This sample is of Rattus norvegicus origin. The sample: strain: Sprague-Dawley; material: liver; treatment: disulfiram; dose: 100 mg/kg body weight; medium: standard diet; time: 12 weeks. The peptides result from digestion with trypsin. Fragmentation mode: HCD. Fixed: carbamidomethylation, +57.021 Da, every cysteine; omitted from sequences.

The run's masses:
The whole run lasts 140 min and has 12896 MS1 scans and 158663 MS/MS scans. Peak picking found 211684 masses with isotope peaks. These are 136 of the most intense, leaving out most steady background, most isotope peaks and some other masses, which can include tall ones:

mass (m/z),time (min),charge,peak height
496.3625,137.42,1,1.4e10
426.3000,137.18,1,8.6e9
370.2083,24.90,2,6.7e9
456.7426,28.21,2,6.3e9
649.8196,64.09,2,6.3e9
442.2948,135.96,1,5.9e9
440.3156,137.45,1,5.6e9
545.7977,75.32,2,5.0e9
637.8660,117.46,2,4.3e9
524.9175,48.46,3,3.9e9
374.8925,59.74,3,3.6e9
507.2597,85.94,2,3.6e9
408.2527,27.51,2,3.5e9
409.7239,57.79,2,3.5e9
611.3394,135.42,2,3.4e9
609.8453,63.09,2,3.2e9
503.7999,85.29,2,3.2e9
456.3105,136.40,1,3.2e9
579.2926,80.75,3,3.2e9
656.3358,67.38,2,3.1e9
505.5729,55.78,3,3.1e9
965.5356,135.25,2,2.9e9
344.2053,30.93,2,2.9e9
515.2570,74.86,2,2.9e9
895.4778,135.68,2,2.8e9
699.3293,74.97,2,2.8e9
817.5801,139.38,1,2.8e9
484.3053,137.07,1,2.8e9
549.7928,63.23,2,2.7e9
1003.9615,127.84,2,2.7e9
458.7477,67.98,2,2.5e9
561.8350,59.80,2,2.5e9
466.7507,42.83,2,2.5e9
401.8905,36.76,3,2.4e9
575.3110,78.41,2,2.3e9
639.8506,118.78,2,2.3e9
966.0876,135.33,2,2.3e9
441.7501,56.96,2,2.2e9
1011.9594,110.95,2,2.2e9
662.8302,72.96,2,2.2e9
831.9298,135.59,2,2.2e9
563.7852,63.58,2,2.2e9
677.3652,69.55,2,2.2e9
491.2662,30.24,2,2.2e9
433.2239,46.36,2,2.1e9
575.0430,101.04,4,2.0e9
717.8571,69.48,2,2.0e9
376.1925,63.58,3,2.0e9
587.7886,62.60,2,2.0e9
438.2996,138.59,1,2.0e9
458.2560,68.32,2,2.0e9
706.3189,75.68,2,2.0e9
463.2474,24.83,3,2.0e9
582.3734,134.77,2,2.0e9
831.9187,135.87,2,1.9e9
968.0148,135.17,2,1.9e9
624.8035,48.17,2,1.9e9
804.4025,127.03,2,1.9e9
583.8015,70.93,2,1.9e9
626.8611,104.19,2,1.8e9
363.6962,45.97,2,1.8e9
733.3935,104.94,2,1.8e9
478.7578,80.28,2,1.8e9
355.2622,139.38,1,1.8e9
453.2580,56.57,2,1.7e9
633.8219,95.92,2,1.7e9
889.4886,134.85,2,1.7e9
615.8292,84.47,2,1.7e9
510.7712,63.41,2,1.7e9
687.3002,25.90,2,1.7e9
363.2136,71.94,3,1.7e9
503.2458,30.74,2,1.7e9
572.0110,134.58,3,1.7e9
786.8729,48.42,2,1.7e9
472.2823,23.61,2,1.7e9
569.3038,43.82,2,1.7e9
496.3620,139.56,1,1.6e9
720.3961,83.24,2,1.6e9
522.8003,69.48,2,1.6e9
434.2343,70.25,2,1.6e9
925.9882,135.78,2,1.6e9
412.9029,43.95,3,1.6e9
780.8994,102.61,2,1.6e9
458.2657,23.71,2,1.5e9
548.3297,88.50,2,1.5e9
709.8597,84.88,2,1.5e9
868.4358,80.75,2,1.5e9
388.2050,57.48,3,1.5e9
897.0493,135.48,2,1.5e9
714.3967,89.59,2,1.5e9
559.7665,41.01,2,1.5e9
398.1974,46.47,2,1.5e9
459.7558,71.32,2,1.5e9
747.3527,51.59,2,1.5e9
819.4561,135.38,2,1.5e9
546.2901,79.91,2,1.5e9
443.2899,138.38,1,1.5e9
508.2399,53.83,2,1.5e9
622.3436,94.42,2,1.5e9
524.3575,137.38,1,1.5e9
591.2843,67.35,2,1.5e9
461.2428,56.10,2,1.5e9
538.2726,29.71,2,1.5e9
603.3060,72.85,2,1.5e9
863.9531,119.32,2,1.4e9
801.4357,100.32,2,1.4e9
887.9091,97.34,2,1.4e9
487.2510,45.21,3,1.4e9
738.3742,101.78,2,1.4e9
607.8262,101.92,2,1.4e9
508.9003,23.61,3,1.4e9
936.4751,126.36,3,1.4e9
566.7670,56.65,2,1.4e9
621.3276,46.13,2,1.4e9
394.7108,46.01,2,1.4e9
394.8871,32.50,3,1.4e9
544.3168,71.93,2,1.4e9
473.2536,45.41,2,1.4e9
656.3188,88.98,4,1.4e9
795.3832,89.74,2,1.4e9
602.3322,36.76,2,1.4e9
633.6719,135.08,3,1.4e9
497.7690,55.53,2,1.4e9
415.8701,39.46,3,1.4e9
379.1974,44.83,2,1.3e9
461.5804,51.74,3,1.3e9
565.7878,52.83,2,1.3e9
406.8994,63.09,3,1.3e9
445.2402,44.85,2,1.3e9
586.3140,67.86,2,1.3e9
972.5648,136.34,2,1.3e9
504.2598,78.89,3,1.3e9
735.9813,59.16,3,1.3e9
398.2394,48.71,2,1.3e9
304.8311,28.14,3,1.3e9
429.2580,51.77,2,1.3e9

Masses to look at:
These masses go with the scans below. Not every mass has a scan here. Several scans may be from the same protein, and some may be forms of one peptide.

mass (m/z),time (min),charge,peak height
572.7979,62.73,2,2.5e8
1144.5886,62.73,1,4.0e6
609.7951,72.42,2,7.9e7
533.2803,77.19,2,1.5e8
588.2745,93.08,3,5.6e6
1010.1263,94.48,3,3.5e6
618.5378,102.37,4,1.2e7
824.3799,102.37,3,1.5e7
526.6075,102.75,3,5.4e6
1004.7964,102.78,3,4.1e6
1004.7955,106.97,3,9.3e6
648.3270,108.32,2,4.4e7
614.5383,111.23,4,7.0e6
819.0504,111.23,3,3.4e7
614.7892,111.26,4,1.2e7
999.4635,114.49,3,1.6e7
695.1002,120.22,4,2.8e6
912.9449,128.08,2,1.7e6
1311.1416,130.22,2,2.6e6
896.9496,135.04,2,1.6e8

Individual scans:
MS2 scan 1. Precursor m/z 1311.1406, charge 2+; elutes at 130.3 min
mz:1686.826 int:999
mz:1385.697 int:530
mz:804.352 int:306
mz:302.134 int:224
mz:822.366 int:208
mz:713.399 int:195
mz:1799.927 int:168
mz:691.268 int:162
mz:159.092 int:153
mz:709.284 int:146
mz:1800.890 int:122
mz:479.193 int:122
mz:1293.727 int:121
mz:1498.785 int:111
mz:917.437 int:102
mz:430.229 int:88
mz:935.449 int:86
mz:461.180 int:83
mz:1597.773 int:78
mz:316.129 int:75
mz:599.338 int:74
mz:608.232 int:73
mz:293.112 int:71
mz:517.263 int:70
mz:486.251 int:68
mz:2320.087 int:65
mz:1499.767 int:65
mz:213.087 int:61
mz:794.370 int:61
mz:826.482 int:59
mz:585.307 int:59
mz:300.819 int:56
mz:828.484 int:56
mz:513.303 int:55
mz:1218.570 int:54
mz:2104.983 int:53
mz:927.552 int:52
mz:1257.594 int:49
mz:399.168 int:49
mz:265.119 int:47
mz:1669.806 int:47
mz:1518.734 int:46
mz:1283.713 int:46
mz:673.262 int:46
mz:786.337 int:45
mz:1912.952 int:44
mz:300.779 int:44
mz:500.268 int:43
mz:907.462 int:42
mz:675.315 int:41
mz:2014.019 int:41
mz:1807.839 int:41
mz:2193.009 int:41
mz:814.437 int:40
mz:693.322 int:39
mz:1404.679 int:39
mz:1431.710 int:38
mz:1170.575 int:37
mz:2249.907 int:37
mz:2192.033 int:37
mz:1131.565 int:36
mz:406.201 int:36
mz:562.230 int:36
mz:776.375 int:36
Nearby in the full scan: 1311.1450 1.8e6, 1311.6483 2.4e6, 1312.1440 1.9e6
Ions assigned: 159.092 -> imm(W), 213.087 -> int PD, 265.119 -> a2, 293.112 -> b2, 302.134 -> y3, 316.129 -> int WE, 430.229 -> y4, 461.180 -> b3-H2O, 479.193 -> b3, 513.303 -> int PSLSK, 517.263 -> y5, 608.232 -> b4, 691.268 -> b5-H2O, 709.284 -> b5, 794.370 -> a6, 804.352 -> b6-H2O, 814.437 -> y8, 822.366 -> b6, 917.437 -> b7-H2O, 935.449 -> b7, 1218.570 -> y11, 1257.594 -> b22-H2O++, 1385.697 -> b12-H2O, 1431.710 -> y13, 1518.734 -> y14, 1669.806 -> y16-NH3, 1686.826 -> y16, 1799.927 -> y17, 1807.839 -> b15, 2014.019 -> y19, 2104.983 -> b18, 2192.033 -> b19
Sequence: EYWETLLPASGRPFCPSLSKPDA (secure)
From: S-methylmethionine--homocysteine S-methyltransferase BHMT2 (Bhmt2, Q68FT5)

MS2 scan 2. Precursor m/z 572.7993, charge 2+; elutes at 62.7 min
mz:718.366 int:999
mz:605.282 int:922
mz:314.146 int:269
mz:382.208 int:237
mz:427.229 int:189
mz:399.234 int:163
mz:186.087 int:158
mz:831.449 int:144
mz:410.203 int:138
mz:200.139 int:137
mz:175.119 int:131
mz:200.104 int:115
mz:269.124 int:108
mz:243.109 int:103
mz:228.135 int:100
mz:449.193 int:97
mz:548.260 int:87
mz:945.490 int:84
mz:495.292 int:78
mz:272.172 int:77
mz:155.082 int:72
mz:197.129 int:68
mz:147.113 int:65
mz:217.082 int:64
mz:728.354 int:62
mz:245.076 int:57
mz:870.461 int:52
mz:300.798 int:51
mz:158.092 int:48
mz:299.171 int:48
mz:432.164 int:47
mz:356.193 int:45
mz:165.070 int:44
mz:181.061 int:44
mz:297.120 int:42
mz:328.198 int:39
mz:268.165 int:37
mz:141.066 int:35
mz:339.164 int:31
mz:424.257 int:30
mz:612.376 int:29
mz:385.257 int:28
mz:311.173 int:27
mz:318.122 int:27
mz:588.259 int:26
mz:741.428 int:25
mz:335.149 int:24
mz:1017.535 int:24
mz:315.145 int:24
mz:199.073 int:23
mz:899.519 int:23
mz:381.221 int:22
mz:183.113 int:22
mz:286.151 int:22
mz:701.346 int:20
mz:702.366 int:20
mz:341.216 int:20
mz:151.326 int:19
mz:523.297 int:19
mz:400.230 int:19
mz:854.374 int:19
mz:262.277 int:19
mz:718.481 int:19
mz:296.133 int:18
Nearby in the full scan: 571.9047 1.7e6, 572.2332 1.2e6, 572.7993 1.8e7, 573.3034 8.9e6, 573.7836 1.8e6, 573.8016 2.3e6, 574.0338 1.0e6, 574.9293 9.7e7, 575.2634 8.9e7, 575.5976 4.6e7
Ions assigned: 158.092 -> y1-NH3, 175.119 -> y1, 186.087 -> int AN, 200.104 -> b3, 200.139 -> int NI-CO, 228.135 -> int NI, 243.109 -> int GAN, 286.151 -> a4, 296.133 -> b4-H2O, 297.120 -> b4-NH3, 299.171 -> int ANI, 314.146 -> b4, 318.122 -> y2-NH3, 335.149 -> y2, 341.216 -> int NII, 356.193 -> int GANI, 399.234 -> a5, 410.203 -> b5-NH3, 427.229 -> b5, 432.164 -> y3-NH3, 449.193 -> y3, 548.260 -> y4, 588.259 -> y5-NH3, 605.282 -> y5, 718.366 -> y6, 831.449 -> y7, 945.490 -> y8
Sequence: AGANIIGVNCR (secure)
From: S-methylmethionine--homocysteine S-methyltransferase BHMT2 (Bhmt2, Q68FT5)

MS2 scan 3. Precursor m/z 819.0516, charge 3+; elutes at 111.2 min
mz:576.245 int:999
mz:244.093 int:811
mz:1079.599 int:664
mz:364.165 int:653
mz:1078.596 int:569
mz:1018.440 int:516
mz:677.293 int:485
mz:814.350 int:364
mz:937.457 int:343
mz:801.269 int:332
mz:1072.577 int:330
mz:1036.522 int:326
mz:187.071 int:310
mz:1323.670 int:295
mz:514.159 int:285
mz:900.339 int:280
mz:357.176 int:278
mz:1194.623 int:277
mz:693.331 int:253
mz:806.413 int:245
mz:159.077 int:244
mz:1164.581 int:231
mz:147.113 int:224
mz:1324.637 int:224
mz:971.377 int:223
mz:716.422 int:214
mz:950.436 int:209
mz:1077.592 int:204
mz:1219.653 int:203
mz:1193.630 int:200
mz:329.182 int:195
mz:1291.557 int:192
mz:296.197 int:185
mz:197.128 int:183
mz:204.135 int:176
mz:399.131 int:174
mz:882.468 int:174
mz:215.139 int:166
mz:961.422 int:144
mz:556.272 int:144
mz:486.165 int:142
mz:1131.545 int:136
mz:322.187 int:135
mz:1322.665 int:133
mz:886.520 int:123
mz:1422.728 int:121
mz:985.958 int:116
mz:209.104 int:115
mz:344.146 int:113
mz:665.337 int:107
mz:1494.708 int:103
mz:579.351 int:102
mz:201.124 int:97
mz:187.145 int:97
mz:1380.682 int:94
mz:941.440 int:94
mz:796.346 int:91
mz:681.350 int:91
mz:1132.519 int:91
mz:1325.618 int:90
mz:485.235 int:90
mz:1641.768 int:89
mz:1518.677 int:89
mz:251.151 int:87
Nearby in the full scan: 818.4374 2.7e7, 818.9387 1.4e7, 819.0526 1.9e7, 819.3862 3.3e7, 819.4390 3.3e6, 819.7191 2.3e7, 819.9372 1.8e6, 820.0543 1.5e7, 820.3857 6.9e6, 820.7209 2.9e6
Ions assigned: 147.113 -> y1, 159.077 -> a2, 187.071 -> b2, 204.135 -> y2, 209.104 -> int AH, 244.093 -> b3, 251.151 -> int HL, 322.187 -> int AHL, 329.182 -> a4, 357.176 -> b4, 364.165 -> y3, 485.235 -> b5, 556.272 -> b6, 576.245 -> y5, 665.337 -> a7, 677.293 -> y6, 693.331 -> b7, 796.346 -> y7-H2O, 806.413 -> b8, 814.350 -> y7, 937.457 -> b9, 941.440 -> y16-H2O++, 950.436 -> y16++, 961.422 -> y8, 985.958 -> y17++, 1018.440 -> y9, 1036.522 -> b10, 1164.581 -> b11, 1291.557 -> y11, 1494.708 -> b14, 1518.677 -> y13
Sequence: DAGLQAHLMVQCLGFHTPDCGK (secure)
From: S-methylmethionine--homocysteine S-methyltransferase BHMT2 (Bhmt2, Q68FT5)

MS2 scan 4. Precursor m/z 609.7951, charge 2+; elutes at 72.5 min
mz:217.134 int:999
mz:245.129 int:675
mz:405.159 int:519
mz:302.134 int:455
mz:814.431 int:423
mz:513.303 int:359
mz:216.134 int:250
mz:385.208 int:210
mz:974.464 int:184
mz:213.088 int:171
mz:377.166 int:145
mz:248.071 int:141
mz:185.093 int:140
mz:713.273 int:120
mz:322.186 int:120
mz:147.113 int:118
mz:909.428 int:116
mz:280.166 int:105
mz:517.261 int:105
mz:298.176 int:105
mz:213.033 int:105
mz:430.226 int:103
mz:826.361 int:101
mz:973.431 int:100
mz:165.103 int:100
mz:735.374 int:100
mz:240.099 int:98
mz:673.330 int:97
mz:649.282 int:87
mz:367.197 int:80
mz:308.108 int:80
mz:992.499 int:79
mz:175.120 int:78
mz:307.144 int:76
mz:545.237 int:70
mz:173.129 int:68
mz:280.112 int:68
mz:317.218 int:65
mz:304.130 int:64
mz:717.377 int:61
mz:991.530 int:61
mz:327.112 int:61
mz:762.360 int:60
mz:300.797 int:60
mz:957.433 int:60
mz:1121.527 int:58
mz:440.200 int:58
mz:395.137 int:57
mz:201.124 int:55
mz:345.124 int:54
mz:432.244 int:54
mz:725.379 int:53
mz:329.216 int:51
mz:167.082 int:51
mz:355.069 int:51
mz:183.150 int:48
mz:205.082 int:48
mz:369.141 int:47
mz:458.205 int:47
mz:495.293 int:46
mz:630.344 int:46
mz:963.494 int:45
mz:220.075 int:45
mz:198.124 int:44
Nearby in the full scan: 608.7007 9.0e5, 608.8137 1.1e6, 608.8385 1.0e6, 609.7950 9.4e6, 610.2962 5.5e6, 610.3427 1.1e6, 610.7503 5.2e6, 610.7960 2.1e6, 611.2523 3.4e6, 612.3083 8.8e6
Against scan 1, this peptide measures about 1402.69 Da lighter. Recurring here: that scan's y3, y4, y5 and y8. Moved by the same mass: scan 1's b15 to 405.159 (b3 here).
Ions assigned: 167.082 -> int PS-H2O, 173.129 -> int SL-CO, 185.093 -> int PS, 198.124 -> int SK-H2O, 201.124 -> int SL, 205.082 -> y2, 213.088 -> int PD, 216.134 -> int SK, 217.134 -> a2, 245.129 -> b2, 280.112 -> int FC-CO, 280.166 -> int PSL-H2O, 298.176 -> int PSL, 302.134 -> y3, 308.108 -> int FC, 327.112 -> int CPS-H2O, 329.216 -> int LSK, 345.124 -> int CPS, 377.166 -> a3, 385.208 -> int PSLS, 405.159 -> b3, 430.226 -> y4, 458.205 -> int CPSL, 513.303 -> int PSLSK, 517.261 -> y5, 630.344 -> y6, 717.377 -> y7, 814.431 -> y8, 957.433 -> y9-NH3, 974.464 -> y9, 1121.527 -> y10
Sequence: PFCPSLSKPDA (secure)
From: S-methylmethionine--homocysteine S-methyltransferase BHMT2 (Bhmt2, Q68FT5)

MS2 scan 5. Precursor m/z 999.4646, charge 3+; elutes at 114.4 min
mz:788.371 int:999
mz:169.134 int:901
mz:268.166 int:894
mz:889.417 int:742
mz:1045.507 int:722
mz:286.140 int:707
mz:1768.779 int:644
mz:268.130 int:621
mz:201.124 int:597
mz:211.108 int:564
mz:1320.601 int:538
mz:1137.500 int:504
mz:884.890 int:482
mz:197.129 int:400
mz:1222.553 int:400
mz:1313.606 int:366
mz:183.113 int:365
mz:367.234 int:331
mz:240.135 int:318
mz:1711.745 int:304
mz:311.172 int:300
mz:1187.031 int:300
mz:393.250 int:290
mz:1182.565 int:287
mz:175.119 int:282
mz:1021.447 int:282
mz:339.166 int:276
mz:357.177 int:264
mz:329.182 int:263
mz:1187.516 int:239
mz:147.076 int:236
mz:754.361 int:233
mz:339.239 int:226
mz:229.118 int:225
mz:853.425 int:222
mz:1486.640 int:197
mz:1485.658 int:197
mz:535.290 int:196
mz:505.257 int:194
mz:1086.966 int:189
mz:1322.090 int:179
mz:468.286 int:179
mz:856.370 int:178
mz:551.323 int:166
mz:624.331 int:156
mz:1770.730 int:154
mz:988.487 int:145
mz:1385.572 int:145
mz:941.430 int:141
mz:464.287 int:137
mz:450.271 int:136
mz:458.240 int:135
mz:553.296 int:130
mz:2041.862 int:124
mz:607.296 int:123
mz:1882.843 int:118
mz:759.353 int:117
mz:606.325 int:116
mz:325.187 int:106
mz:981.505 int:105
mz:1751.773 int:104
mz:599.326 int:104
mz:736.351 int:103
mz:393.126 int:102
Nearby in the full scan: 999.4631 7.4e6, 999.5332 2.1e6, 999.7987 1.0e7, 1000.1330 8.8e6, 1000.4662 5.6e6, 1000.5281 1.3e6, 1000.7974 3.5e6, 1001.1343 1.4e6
Ions assigned: 169.134 -> int PV-CO, 175.119 -> y1, 197.129 -> int PV, 201.124 -> a2, 211.108 -> b2-H2O, 229.118 -> b2, 268.130 -> b3-H2O, 268.166 -> int APV, 286.140 -> b3, 325.187 -> int VGAP, 329.182 -> a4, 339.166 -> b4-H2O, 357.177 -> b4, 367.234 -> int PVAV, 393.126 -> int TMC, 505.257 -> y4, 535.290 -> b6-H2O, 553.296 -> b6, 606.325 -> b7-H2O, 624.331 -> b7, 788.371 -> y7, 856.370 -> y16++, 884.890 -> y17++, 889.417 -> y8, 941.430 -> y18++, 988.487 -> y9, 1021.447 -> y19++, 1045.507 -> y10, 1086.966 -> y20++, 1137.500 -> y21++, 1182.565 -> y11, 1187.031 -> y22++, 1222.553 -> y23++, 1313.606 -> y12, 1320.601 -> y25++, 1485.658 -> y14, 1711.745 -> y16, 1768.779 -> y17
Sequence: EVGAPVAVTMCIGPEGDMHGVTPGECAVR (secure)
From: S-methylmethionine--homocysteine S-methyltransferase BHMT2 (Bhmt2, Q68FT5)

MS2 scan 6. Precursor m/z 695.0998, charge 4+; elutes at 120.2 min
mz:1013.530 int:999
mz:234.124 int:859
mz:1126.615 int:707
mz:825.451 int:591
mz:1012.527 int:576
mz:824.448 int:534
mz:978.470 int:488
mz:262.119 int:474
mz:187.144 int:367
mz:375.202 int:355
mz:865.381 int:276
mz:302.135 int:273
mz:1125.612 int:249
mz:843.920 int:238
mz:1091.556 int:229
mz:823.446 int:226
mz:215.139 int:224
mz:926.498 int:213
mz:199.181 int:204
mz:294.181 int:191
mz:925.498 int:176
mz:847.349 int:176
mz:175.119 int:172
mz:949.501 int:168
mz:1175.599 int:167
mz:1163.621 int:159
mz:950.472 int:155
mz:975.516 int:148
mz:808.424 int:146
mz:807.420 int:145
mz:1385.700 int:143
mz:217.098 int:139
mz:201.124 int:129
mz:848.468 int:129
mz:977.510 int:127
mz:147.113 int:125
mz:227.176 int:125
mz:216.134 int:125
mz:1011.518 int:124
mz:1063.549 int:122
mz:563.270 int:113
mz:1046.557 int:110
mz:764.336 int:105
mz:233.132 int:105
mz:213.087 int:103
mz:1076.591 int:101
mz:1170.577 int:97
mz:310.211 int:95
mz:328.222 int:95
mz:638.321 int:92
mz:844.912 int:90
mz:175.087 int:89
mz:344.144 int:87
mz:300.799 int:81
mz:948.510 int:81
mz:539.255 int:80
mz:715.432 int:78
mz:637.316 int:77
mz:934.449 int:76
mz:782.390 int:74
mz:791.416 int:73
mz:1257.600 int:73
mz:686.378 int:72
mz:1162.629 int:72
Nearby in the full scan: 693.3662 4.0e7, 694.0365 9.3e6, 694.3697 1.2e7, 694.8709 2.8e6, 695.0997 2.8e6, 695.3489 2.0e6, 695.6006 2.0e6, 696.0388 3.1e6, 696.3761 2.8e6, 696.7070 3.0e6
Against scan 1, this peptide measures about 156.10 Da heavier. Shared peaks include that scan's y3. Moved by the same mass: scan 1's b4 to 764.336 (b5 here), b5 to 865.381 (b6 here), b6 to 978.470 (b7 here), b7 to 1091.556 (b8 here).
Ions assigned: 302.135 -> y3, 764.336 -> b5, 843.920 -> y16++, 865.381 -> b6, 950.472 -> a7, 978.470 -> b7, 1091.556 -> b8, 1385.700 -> b12-H2O
Sequence: REYWETLLPASGRPFCPSLSKPDA (uncertain)
From: S-methylmethionine--homocysteine S-methyltransferase BHMT2 (Bhmt2, Q68FT5), if the peptide is right
Further peaks fit a co-eluting peptide: TLEAMEAALALEK (2+, m/z 695.37): 147.113 -> y1, 215.139 -> b2, 715.432 -> y7, 975.516 -> y9, 1046.557 -> y10, 1175.599 -> y11

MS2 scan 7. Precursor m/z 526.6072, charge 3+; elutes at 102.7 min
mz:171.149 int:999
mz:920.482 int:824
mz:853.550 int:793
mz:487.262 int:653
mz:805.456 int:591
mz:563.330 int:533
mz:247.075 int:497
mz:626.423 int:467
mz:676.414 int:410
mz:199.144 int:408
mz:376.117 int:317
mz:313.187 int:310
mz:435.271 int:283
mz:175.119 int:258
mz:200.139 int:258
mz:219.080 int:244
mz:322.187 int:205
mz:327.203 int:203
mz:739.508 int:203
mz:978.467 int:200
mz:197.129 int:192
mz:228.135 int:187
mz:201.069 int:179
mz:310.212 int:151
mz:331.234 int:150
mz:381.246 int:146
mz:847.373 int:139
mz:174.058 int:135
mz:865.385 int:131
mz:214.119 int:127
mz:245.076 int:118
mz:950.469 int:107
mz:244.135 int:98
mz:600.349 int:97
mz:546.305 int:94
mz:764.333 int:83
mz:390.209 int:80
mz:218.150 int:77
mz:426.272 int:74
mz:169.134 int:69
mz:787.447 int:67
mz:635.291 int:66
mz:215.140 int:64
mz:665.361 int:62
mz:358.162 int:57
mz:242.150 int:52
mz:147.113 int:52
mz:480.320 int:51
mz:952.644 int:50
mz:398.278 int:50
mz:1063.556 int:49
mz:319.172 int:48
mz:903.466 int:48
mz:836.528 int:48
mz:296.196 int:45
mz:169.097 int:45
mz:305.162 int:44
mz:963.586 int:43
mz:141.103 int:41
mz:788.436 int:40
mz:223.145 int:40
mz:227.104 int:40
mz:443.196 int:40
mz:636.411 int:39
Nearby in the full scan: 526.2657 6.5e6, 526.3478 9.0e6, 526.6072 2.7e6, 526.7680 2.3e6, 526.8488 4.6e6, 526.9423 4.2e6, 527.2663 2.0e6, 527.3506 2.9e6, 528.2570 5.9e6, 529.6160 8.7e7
Ions assigned: 175.119 -> y1, 244.135 -> y5++, 319.172 -> y3, 390.209 -> y4, 487.262 -> y5, 600.349 -> y6, 635.291 -> b4, 764.333 -> b5, 847.373 -> b6-H2O, 865.385 -> b6, 950.469 -> a7, 978.467 -> b7
Sequence: REYWETLLPASGR (secure)
From: S-methylmethionine--homocysteine S-methyltransferase BHMT2 (Bhmt2, Q68FT5)

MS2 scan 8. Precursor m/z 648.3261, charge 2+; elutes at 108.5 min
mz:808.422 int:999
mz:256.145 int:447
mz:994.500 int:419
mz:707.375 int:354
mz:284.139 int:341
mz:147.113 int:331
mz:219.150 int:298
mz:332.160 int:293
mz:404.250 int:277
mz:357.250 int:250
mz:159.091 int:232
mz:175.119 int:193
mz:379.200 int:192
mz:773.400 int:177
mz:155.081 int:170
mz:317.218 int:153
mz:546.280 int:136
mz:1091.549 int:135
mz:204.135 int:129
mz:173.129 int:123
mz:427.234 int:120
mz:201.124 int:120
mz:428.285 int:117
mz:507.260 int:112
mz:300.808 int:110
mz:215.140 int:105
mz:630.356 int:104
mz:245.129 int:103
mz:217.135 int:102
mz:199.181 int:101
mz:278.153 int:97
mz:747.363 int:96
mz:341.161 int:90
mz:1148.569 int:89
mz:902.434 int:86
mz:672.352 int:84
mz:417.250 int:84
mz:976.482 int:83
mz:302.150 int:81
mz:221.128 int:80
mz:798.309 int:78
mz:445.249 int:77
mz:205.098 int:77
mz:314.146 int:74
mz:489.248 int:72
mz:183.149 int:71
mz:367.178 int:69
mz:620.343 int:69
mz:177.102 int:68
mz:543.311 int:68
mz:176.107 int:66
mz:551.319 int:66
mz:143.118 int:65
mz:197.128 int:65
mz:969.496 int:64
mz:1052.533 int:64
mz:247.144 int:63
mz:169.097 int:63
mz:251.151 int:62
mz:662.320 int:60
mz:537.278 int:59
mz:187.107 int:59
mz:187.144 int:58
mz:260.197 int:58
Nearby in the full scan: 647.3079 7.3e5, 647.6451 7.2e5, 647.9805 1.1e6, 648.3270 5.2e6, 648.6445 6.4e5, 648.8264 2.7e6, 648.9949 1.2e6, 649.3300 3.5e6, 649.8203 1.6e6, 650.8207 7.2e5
Ions assigned: 147.113 -> y1, 155.081 -> int GP, 159.091 -> imm(W), 173.129 -> int SL-CO, 177.102 -> a2, 201.124 -> int SL, 205.098 -> b2, 278.153 -> y2, 284.139 -> b3-H2O, 302.150 -> b3, 341.161 -> int GPW, 379.200 -> y3, 489.248 -> y4-H2O, 507.260 -> y4, 537.278 -> y9-H2O++, 546.280 -> y9++, 620.343 -> y5, 707.375 -> y6, 808.422 -> y7, 976.482 -> y8-H2O, 994.500 -> y8, 1091.549 -> y9, 1148.569 -> y10
Sequence: FGPWTSLQTMK (secure)
From: S-methylmethionine--homocysteine S-methyltransferase BHMT2 (Bhmt2, Q68FT5)

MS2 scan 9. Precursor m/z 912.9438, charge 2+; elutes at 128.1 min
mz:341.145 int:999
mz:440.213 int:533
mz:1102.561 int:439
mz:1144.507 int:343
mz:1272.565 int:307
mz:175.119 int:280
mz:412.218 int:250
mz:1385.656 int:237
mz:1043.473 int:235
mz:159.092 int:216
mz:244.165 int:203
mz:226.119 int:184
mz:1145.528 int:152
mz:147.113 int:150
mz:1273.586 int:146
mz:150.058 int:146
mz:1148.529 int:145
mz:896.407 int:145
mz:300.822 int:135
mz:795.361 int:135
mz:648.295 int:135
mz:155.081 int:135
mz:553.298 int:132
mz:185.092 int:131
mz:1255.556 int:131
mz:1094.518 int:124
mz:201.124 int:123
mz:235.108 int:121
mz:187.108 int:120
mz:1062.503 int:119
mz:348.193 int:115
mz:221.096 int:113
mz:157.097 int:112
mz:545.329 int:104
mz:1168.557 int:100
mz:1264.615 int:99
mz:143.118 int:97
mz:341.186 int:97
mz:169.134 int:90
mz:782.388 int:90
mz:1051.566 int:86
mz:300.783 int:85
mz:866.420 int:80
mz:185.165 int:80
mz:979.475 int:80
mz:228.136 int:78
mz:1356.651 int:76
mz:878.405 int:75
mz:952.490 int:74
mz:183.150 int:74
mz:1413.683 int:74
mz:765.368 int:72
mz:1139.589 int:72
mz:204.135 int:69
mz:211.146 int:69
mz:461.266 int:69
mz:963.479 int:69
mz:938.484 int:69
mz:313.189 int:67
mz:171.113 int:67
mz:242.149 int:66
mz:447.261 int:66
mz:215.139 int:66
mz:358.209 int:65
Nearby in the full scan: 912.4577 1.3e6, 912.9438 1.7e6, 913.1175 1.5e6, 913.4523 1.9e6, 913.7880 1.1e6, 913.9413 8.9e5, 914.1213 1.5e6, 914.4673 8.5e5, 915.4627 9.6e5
Ions assigned: 155.081 -> b2, 175.119 -> y1, 226.119 -> b3, 235.108 -> int FS, 242.149 -> int LQ, 341.145 -> b4, 412.218 -> a5, 440.213 -> b5, 553.298 -> b6, 648.295 -> y6, 765.368 -> b8-NH3, 795.361 -> y7, 878.405 -> y8-H2O, 896.407 -> y8, 1043.473 -> y9, 1255.556 -> y11-NH3, 1264.615 -> b12, 1272.565 -> y11, 1385.656 -> y12
Sequence: (+26)-AGADVLQTFTFSAAEDR (probable)
From: S-methylmethionine--homocysteine S-methyltransferase BHMT2 (Bhmt2, Q68FT5)

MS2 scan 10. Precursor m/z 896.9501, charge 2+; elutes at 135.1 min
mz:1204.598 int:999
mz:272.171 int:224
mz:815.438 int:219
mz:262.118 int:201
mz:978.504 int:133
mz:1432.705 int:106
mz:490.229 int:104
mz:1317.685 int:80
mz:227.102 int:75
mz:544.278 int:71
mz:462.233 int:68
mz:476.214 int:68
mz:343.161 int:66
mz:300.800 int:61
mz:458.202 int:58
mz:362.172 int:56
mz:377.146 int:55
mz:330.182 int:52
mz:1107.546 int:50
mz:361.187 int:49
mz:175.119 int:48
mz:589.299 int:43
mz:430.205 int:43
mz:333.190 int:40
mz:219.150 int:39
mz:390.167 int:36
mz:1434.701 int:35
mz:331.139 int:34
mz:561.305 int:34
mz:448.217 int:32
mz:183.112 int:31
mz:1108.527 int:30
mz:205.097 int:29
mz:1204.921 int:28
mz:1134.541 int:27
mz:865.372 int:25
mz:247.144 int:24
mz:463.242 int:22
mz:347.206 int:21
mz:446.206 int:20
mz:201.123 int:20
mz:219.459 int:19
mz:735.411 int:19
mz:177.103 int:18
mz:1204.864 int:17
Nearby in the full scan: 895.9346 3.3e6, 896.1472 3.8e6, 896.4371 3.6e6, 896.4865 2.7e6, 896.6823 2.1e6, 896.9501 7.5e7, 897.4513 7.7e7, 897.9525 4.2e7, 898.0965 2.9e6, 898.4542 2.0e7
Ions assigned: 175.119 -> y1, 177.103 -> int GF-CO, 205.097 -> int GF, 219.150 -> int FV-CO, 227.102 -> int PE, 247.144 -> int FV, 262.118 -> b3, 272.171 -> y2, 333.190 -> a4, 361.187 -> b4, 362.172 -> int FVD, 390.167 -> int PEY, 448.217 -> a5, 458.202 -> b5-H2O, 476.214 -> b5, 544.278 -> int PFGLE, 561.305 -> a6, 589.299 -> b6, 815.438 -> y7, 978.504 -> y8, 1107.546 -> y9, 1204.598 -> y10, 1317.685 -> y11, 1432.705 -> y12
Sequence: GGFVDLPEYPFGLEPR (secure)
From: S-methylmethionine--homocysteine S-methyltransferase BHMT2 (Bhmt2, Q68FT5)

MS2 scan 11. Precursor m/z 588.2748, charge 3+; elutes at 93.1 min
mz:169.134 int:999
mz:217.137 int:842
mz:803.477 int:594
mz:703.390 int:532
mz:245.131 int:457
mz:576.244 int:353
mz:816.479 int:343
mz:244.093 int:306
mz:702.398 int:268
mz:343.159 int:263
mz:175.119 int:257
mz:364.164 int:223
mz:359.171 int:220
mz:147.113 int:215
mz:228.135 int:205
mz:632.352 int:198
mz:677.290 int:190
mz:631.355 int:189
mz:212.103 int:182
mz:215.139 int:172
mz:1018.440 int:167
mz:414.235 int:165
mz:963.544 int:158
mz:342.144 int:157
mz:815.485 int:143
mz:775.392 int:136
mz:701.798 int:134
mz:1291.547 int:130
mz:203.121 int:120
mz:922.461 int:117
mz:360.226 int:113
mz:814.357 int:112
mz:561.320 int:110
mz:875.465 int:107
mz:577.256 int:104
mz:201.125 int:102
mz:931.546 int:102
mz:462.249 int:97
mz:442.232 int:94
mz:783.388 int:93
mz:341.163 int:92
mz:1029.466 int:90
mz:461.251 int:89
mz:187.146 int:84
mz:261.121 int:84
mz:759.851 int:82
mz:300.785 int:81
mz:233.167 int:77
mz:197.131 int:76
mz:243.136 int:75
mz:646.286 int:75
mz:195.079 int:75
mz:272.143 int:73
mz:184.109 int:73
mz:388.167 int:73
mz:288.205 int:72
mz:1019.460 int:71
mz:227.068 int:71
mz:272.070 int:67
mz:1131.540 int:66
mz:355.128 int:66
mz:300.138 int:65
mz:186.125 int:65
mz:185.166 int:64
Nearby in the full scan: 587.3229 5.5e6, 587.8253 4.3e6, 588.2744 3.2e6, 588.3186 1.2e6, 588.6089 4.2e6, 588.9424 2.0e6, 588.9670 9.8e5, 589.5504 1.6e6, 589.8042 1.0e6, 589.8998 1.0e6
Against scan 3, the neutral mass is about 692.33 Da lighter. Recurring here: scan 3's y1, y3, y5, y6, y7, y9 and y11. Moved by the same mass: that scan's b9 to 245.131 (b2 here).
Ions assigned: 147.113 -> y1, 186.125 -> y2-H2O, 217.137 -> a2, 245.131 -> b2, 359.171 -> int MVQ, 364.164 -> y3, 388.167 -> int VQC, 576.244 -> y5, 646.286 -> y11++, 677.290 -> y6, 701.798 -> y12-NH3++, 759.851 -> y13++, 814.357 -> y7, 1018.440 -> y9, 1131.540 -> y10, 1291.547 -> y11
Sequence: LMVQCLGFHTPDCGK (secure)
From: S-methylmethionine--homocysteine S-methyltransferase BHMT2 (Bhmt2, Q68FT5)

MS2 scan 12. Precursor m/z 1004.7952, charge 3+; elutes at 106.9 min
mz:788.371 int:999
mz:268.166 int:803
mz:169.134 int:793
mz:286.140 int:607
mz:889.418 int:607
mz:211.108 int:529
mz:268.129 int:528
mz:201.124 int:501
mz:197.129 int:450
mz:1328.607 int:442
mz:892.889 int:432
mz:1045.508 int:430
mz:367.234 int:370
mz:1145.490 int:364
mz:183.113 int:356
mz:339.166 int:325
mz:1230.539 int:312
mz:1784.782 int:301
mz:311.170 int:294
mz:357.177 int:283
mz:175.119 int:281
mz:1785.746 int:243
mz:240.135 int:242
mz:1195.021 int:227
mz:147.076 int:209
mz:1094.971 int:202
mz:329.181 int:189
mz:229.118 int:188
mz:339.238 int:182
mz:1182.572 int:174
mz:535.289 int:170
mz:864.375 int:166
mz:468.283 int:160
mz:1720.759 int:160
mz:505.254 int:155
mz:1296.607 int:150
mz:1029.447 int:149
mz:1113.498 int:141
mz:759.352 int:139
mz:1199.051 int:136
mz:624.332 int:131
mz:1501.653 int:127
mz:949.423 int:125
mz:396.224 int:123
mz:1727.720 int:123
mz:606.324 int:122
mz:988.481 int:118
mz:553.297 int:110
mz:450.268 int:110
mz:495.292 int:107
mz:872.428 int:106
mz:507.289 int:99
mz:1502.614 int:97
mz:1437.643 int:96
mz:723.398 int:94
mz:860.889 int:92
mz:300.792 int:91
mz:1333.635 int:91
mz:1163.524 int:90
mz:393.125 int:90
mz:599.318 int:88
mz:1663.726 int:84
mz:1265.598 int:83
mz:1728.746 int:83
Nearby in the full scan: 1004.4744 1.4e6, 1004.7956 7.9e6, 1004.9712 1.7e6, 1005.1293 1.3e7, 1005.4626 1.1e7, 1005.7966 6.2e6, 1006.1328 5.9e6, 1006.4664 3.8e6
Against scan 5, this peptide measures about 15.99 Da heavier. Shared peaks include scan 5's b7, y1, y4, y7, y8, y9, y10 and y11. Moved by the same mass, divided by the ion's charge: that scan's y14 to 1501.653, y16 to 1727.720, y16++ to 864.375, y17 to 1784.782, y17++ to 892.889.
Ions assigned: 169.134 -> int PV-CO, 175.119 -> y1, 197.129 -> int PV, 201.124 -> a2, 211.108 -> b2-H2O, 229.118 -> b2, 268.129 -> b3-H2O, 268.166 -> int APV, 286.140 -> b3, 329.181 -> a4, 339.166 -> b4-H2O, 357.177 -> b4, 367.234 -> int PVAV, 393.125 -> int TMC, 468.283 -> int PVAVT, 505.254 -> y4, 535.289 -> b6-H2O, 553.297 -> b6, 599.318 -> int PVAVTM, 606.324 -> b7-H2O, 624.332 -> b7, 723.398 -> b8, 788.371 -> y7, 860.889 -> y17-CH4SO++, 864.375 -> y16++, 889.418 -> y8, 892.889 -> y17++, 949.423 -> y18++, 988.481 -> y9, 1029.447 -> y19++, 1045.508 -> y10, 1094.971 -> y20++, 1145.490 -> y21++, 1182.572 -> y11, 1195.021 -> y22++, 1230.539 -> y23++, 1265.598 -> y12-CH4SO, 1296.607 -> y25-CH4SO++, 1328.607 -> y25++, 1437.643 -> y14-CH4SO, 1501.653 -> y14, 1720.759 -> y17-CH4SO, 1727.720 -> y16, 1784.782 -> y17
Sequence: EVGAPVAVTMCIGPEGDM(ox)HGVTPGECAVR (secure)
From: S-methylmethionine--homocysteine S-methyltransferase BHMT2 (Bhmt2, Q68FT5)

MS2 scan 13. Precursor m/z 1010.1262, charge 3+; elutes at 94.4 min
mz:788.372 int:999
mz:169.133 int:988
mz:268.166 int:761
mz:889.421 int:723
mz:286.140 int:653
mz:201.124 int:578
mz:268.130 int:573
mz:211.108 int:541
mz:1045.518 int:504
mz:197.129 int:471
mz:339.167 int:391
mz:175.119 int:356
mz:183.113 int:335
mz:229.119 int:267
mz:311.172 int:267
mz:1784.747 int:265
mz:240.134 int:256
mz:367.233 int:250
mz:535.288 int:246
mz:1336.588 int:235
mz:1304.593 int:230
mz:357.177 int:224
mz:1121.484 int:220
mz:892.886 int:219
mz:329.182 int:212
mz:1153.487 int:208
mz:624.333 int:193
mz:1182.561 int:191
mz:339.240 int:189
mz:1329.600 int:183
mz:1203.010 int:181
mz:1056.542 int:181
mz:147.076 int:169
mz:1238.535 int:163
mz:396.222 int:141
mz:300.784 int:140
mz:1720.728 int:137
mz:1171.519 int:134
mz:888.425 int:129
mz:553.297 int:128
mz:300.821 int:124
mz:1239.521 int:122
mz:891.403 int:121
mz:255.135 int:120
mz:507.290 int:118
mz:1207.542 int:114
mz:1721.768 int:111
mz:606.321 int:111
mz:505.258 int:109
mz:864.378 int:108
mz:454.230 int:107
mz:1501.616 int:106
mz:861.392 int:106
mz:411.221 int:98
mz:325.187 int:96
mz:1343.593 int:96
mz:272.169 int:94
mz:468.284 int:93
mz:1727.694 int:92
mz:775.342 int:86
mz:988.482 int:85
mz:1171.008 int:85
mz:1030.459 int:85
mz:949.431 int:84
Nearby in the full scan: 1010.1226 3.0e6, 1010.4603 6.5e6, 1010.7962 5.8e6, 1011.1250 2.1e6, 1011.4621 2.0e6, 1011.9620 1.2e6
Compared with scan 12, this peptide measures about 15.99 Da heavier. Recurring here: that scan's y8, y9, y10, y11, y16++, y17, y17++ and y18++. Shifted by that mass, divided by the ion's charge: scan 12's y21++ to 1153.487, y22++ to 1203.010, y23++ to 1238.535, y25++ to 1336.588.
Ions assigned: 169.133 -> int PV-CO, 175.119 -> y1, 197.129 -> int PV, 201.124 -> a2, 211.108 -> b2-H2O, 229.119 -> b2, 268.130 -> b3-H2O, 268.166 -> int APV, 286.140 -> b3, 325.187 -> int VGAP, 329.182 -> a4, 339.167 -> b4-H2O, 357.177 -> b4, 367.233 -> int PVAV, 454.230 -> b5, 468.284 -> int PVAVT, 505.258 -> y4, 535.288 -> b6-H2O, 553.297 -> b6, 606.321 -> b7-H2O, 624.333 -> b7, 788.372 -> y7, 864.378 -> y16++, 889.421 -> y8, 892.886 -> y17++, 949.431 -> y18++, 988.482 -> y9, 1045.518 -> y10, 1121.484 -> y21-CH4SO++, 1153.487 -> y21++, 1182.561 -> y11, 1203.010 -> y22++, 1238.535 -> y23++, 1304.593 -> y25-CH4SO++, 1329.600 -> y12, 1336.588 -> y25++, 1784.747 -> y17
Sequence: EVGAPVAVTM(ox)CIGPEGDM(ox)HGVTPGECAVR (secure)
From: S-methylmethionine--homocysteine S-methyltransferase BHMT2 (Bhmt2, Q68FT5)

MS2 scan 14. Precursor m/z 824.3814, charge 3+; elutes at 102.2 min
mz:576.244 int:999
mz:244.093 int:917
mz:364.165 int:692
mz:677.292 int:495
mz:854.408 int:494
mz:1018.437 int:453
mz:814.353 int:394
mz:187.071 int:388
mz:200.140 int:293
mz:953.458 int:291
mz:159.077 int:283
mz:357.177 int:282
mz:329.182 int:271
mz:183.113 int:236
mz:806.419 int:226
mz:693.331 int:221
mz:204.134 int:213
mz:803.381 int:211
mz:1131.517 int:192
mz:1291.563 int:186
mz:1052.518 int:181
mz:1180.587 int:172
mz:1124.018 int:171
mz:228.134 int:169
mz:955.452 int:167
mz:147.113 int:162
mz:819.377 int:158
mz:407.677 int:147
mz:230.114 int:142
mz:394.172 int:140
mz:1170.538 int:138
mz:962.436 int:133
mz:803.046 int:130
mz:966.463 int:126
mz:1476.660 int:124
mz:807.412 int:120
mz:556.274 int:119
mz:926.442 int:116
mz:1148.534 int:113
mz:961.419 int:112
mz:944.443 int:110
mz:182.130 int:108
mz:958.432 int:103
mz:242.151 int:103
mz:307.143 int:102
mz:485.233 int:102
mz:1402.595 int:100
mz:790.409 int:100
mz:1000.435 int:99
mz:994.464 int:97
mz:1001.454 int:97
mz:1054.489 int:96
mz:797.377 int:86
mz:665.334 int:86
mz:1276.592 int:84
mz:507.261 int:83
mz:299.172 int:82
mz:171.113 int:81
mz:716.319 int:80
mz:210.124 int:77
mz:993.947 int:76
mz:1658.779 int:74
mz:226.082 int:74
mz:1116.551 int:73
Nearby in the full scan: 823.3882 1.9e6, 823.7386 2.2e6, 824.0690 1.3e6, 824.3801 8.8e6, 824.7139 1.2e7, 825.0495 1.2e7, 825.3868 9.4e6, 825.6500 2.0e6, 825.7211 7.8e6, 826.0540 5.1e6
Against scan 3, the neutral mass is about 15.99 Da heavier. Shared peaks include that scan's y2, y3, y5, y6, y7, y8, y9 and y11. Moved by the same mass, divided by the ion's charge: scan 3's b9 to 953.458, b10 to 1052.518, b11 to 1180.587, y16++ to 958.432, y17++ to 993.947.
Ions assigned: 147.113 -> y1, 159.077 -> a2, 171.113 -> int GL, 187.071 -> b2, 200.140 -> int VQ-CO, 204.134 -> y2, 226.082 -> b3-H2O, 228.134 -> int VQ, 242.151 -> int LQ, 244.093 -> b3, 299.172 -> int GLQ, 329.182 -> a4, 357.177 -> b4, 364.165 -> y3, 407.677 -> y7++, 485.233 -> b5, 556.274 -> b6, 576.244 -> y5, 665.334 -> a7, 677.292 -> y6, 693.331 -> b7, 803.046 -> p-CH4SO+++, 803.381 -> p-CH4SO+++ M+1, 806.419 -> b8, 814.353 -> y7, 953.458 -> b9, 958.432 -> y16++, 961.419 -> y8, 993.947 -> y17++, 1000.435 -> y9-H2O, 1018.437 -> y9, 1052.518 -> b10, 1054.489 -> b19++, 1131.517 -> y10, 1180.587 -> b11, 1291.563 -> y11, 1402.595 -> y12-NH3
Sequence: DAGLQAHLM(ox)VQCLGFHTPDCGK (secure)
From: S-methylmethionine--homocysteine S-methyltransferase BHMT2 (Bhmt2, Q68FT5)

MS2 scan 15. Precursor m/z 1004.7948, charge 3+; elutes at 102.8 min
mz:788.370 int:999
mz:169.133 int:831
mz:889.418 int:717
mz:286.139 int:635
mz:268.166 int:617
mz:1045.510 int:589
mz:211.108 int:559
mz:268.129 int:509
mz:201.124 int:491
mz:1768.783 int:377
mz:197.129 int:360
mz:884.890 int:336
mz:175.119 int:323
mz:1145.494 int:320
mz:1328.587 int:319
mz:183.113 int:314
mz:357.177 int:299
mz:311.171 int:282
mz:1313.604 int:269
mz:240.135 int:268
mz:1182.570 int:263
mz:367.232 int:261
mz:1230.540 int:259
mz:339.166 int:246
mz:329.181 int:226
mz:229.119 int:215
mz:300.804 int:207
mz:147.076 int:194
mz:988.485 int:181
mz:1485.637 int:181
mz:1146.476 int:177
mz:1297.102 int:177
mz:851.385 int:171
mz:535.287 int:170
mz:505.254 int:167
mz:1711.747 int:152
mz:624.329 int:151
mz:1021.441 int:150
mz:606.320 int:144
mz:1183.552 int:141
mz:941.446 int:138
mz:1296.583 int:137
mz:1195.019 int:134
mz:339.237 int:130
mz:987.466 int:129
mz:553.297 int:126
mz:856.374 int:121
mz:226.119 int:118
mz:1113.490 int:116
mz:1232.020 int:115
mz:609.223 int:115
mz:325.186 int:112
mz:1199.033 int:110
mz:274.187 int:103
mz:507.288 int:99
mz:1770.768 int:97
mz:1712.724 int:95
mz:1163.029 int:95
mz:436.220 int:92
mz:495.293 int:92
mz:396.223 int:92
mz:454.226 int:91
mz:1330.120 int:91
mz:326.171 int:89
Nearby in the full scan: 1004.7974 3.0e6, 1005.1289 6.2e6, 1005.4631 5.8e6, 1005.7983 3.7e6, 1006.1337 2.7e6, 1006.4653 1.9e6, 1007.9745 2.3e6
The same precursor as scan 12, but 4 min earlier. A modification may sit on another residue here, which would move the fragments between the two sites. The peaks in common include that scan's y8, y9, y10, y11, y21++, y22++, y23++ and y25++.
Ions assigned: 169.133 -> int PV-CO, 175.119 -> y1, 197.129 -> int PV, 201.124 -> a2, 211.108 -> b2-H2O, 226.119 -> int GAP, 229.119 -> b2, 268.129 -> b3-H2O, 268.166 -> int APV, 274.187 -> y2, 286.139 -> b3, 325.186 -> int VGAP, 329.181 -> a4, 339.166 -> b4-H2O, 357.177 -> b4, 367.232 -> int PVAV, 436.220 -> b5-H2O, 454.226 -> b5, 505.254 -> y4, 535.287 -> b6-H2O, 553.297 -> b6, 606.320 -> b7-H2O, 624.329 -> b7, 788.370 -> y7, 856.374 -> y16++, 884.890 -> y17++, 889.418 -> y8, 988.485 -> y9, 1021.441 -> y19++, 1045.510 -> y10, 1113.490 -> b11-H2O, 1145.494 -> y21++, 1163.029 -> y22-CH4SO++, 1182.570 -> y11, 1195.019 -> y22++, 1230.540 -> y23++, 1296.583 -> y12-NH3, 1313.604 -> y12, 1328.587 -> y25++, 1485.637 -> y14, 1711.747 -> y16, 1768.783 -> y17
Sequence: EVGAPVAVTM(ox)CIGPEGDMHGVTPGECAVR (secure)
From: S-methylmethionine--homocysteine S-methyltransferase BHMT2 (Bhmt2, Q68FT5)

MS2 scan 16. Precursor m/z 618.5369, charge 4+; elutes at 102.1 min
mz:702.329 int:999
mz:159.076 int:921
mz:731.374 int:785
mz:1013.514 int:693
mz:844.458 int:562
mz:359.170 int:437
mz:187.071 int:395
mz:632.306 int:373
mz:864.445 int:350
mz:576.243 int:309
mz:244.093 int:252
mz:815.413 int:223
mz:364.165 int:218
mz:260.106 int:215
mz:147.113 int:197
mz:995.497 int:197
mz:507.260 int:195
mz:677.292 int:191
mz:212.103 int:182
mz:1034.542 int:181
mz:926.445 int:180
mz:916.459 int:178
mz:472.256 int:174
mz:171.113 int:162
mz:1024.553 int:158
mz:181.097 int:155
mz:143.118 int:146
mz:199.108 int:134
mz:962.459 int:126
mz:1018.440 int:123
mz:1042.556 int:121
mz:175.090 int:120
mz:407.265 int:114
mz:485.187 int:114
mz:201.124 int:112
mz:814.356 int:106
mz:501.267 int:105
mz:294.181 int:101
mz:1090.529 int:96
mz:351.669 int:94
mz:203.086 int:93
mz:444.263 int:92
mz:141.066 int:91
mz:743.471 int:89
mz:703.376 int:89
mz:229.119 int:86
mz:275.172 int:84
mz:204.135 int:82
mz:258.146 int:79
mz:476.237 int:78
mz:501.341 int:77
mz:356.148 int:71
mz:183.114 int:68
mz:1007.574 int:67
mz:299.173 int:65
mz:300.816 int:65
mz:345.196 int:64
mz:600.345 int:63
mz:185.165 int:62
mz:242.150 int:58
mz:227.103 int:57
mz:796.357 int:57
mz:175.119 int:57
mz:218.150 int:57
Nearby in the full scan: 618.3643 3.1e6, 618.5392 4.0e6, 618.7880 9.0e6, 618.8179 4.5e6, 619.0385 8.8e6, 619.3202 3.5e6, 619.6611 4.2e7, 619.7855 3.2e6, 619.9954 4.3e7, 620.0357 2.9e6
The same neutral mass as scan 14, at another charge and at about the same time. Recurring here: that scan's b3, y1, y2, y3, y5, y6, y7 and y9.
Ions assigned: 147.113 -> y1, 159.076 -> a2, 187.071 -> b2, 204.135 -> y2, 242.150 -> int AGL, 244.093 -> b3, 299.173 -> int GLQ, 364.165 -> y3, 576.243 -> y5, 677.292 -> y6, 814.356 -> y7, 1018.440 -> y9
Sequence: DAGLQAHLM(ox)VQCLGFHTPDCGK (probable)
From: S-methylmethionine--homocysteine S-methyltransferase BHMT2 (Bhmt2, Q68FT5)

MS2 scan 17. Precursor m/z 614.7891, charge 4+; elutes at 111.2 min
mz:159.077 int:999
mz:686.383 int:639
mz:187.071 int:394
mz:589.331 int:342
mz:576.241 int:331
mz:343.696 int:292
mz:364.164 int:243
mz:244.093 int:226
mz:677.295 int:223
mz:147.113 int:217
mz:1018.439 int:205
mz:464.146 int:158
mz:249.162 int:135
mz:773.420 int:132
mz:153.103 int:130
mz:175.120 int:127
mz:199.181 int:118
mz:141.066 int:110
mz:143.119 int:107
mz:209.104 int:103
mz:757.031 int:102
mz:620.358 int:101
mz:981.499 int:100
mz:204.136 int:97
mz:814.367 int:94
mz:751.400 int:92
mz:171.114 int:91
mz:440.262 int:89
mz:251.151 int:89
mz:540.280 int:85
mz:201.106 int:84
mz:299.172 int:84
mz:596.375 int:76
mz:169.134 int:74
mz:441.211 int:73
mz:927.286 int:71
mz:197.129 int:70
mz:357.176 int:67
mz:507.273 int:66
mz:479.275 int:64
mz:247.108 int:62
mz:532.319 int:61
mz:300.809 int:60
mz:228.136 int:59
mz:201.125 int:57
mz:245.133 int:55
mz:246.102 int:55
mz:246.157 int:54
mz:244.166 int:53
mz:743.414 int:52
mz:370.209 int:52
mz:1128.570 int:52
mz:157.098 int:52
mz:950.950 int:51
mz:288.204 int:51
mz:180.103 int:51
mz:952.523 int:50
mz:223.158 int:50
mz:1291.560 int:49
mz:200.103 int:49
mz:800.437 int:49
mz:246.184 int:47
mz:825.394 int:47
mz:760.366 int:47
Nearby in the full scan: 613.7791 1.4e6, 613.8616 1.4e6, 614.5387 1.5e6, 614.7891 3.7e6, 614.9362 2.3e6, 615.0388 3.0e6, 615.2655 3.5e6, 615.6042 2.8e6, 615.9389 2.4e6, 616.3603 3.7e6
Ions assigned: 147.113 -> y1, 159.077 -> a2, 187.071 -> b2, 204.136 -> y2, 244.093 -> b3, 299.172 -> int GLQ, 357.176 -> b4, 364.164 -> y3, 370.209 -> int AGLQ, 576.241 -> y5, 677.295 -> y6, 757.031 -> y20+++, 814.367 -> y7, 1018.439 -> y9, 1291.560 -> y11
Sequence: DAGLQAHLMVQCLGFHTPDCGK picked at isotope +1 (secure)
From: S-methylmethionine--homocysteine S-methyltransferase BHMT2 (Bhmt2, Q68FT5)

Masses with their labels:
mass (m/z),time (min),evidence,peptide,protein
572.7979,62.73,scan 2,AGANIIGVNCR,Bhmt2
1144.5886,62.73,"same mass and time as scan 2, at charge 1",AGANIIGVNCR,Bhmt2
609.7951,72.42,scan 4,PFCPSLSKPDA,Bhmt2
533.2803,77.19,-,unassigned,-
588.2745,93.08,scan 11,LMVQCLGFHTPDCGK,Bhmt2
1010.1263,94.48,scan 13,EVGAPVAVTM(ox)CIGPEGDM(ox)HGVTPGECAVR,Bhmt2
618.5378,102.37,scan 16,DAGLQAHLM(ox)VQCLGFHTPDCGK,Bhmt2
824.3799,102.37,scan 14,DAGLQAHLM(ox)VQCLGFHTPDCGK,Bhmt2
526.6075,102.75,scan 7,REYWETLLPASGR,Bhmt2
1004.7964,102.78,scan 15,EVGAPVAVTM(ox)CIGPEGDMHGVTPGECAVR,Bhmt2
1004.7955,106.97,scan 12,EVGAPVAVTMCIGPEGDM(ox)HGVTPGECAVR,Bhmt2
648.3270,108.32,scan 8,FGPWTSLQTMK,Bhmt2
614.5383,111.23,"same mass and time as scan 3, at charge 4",DAGLQAHLMVQCLGFHTPDCGK,Bhmt2
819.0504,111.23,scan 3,DAGLQAHLMVQCLGFHTPDCGK,Bhmt2
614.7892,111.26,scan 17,DAGLQAHLMVQCLGFHTPDCGK picked at isotope +1,Bhmt2
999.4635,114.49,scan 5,EVGAPVAVTMCIGPEGDMHGVTPGECAVR,Bhmt2
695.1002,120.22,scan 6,REYWETLLPASGRPFCPSLSKPDA (uncertain),"Bhmt2, if the peptide is right"
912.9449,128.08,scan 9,(+26)-AGADVLQTFTFSAAEDR,Bhmt2
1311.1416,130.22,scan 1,EYWETLLPASGRPFCPSLSKPDA,Bhmt2
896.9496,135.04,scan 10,GGFVDLPEYPFGLEPR,Bhmt2

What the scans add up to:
- Scans 1, 2, 3, 4, 5, 7, 8, 9, 10, 11, 12, 13, 14, 15, 16 and 17: 10 peptides of S-methylmethionine--homocysteine S-methyltransferase BHMT2 (Bhmt2, Q68FT5). These scans cover residues 66-82, 167-195, 199-220, 228-265 and 340-363 of its 363 residues. Scan 6 may belong here too.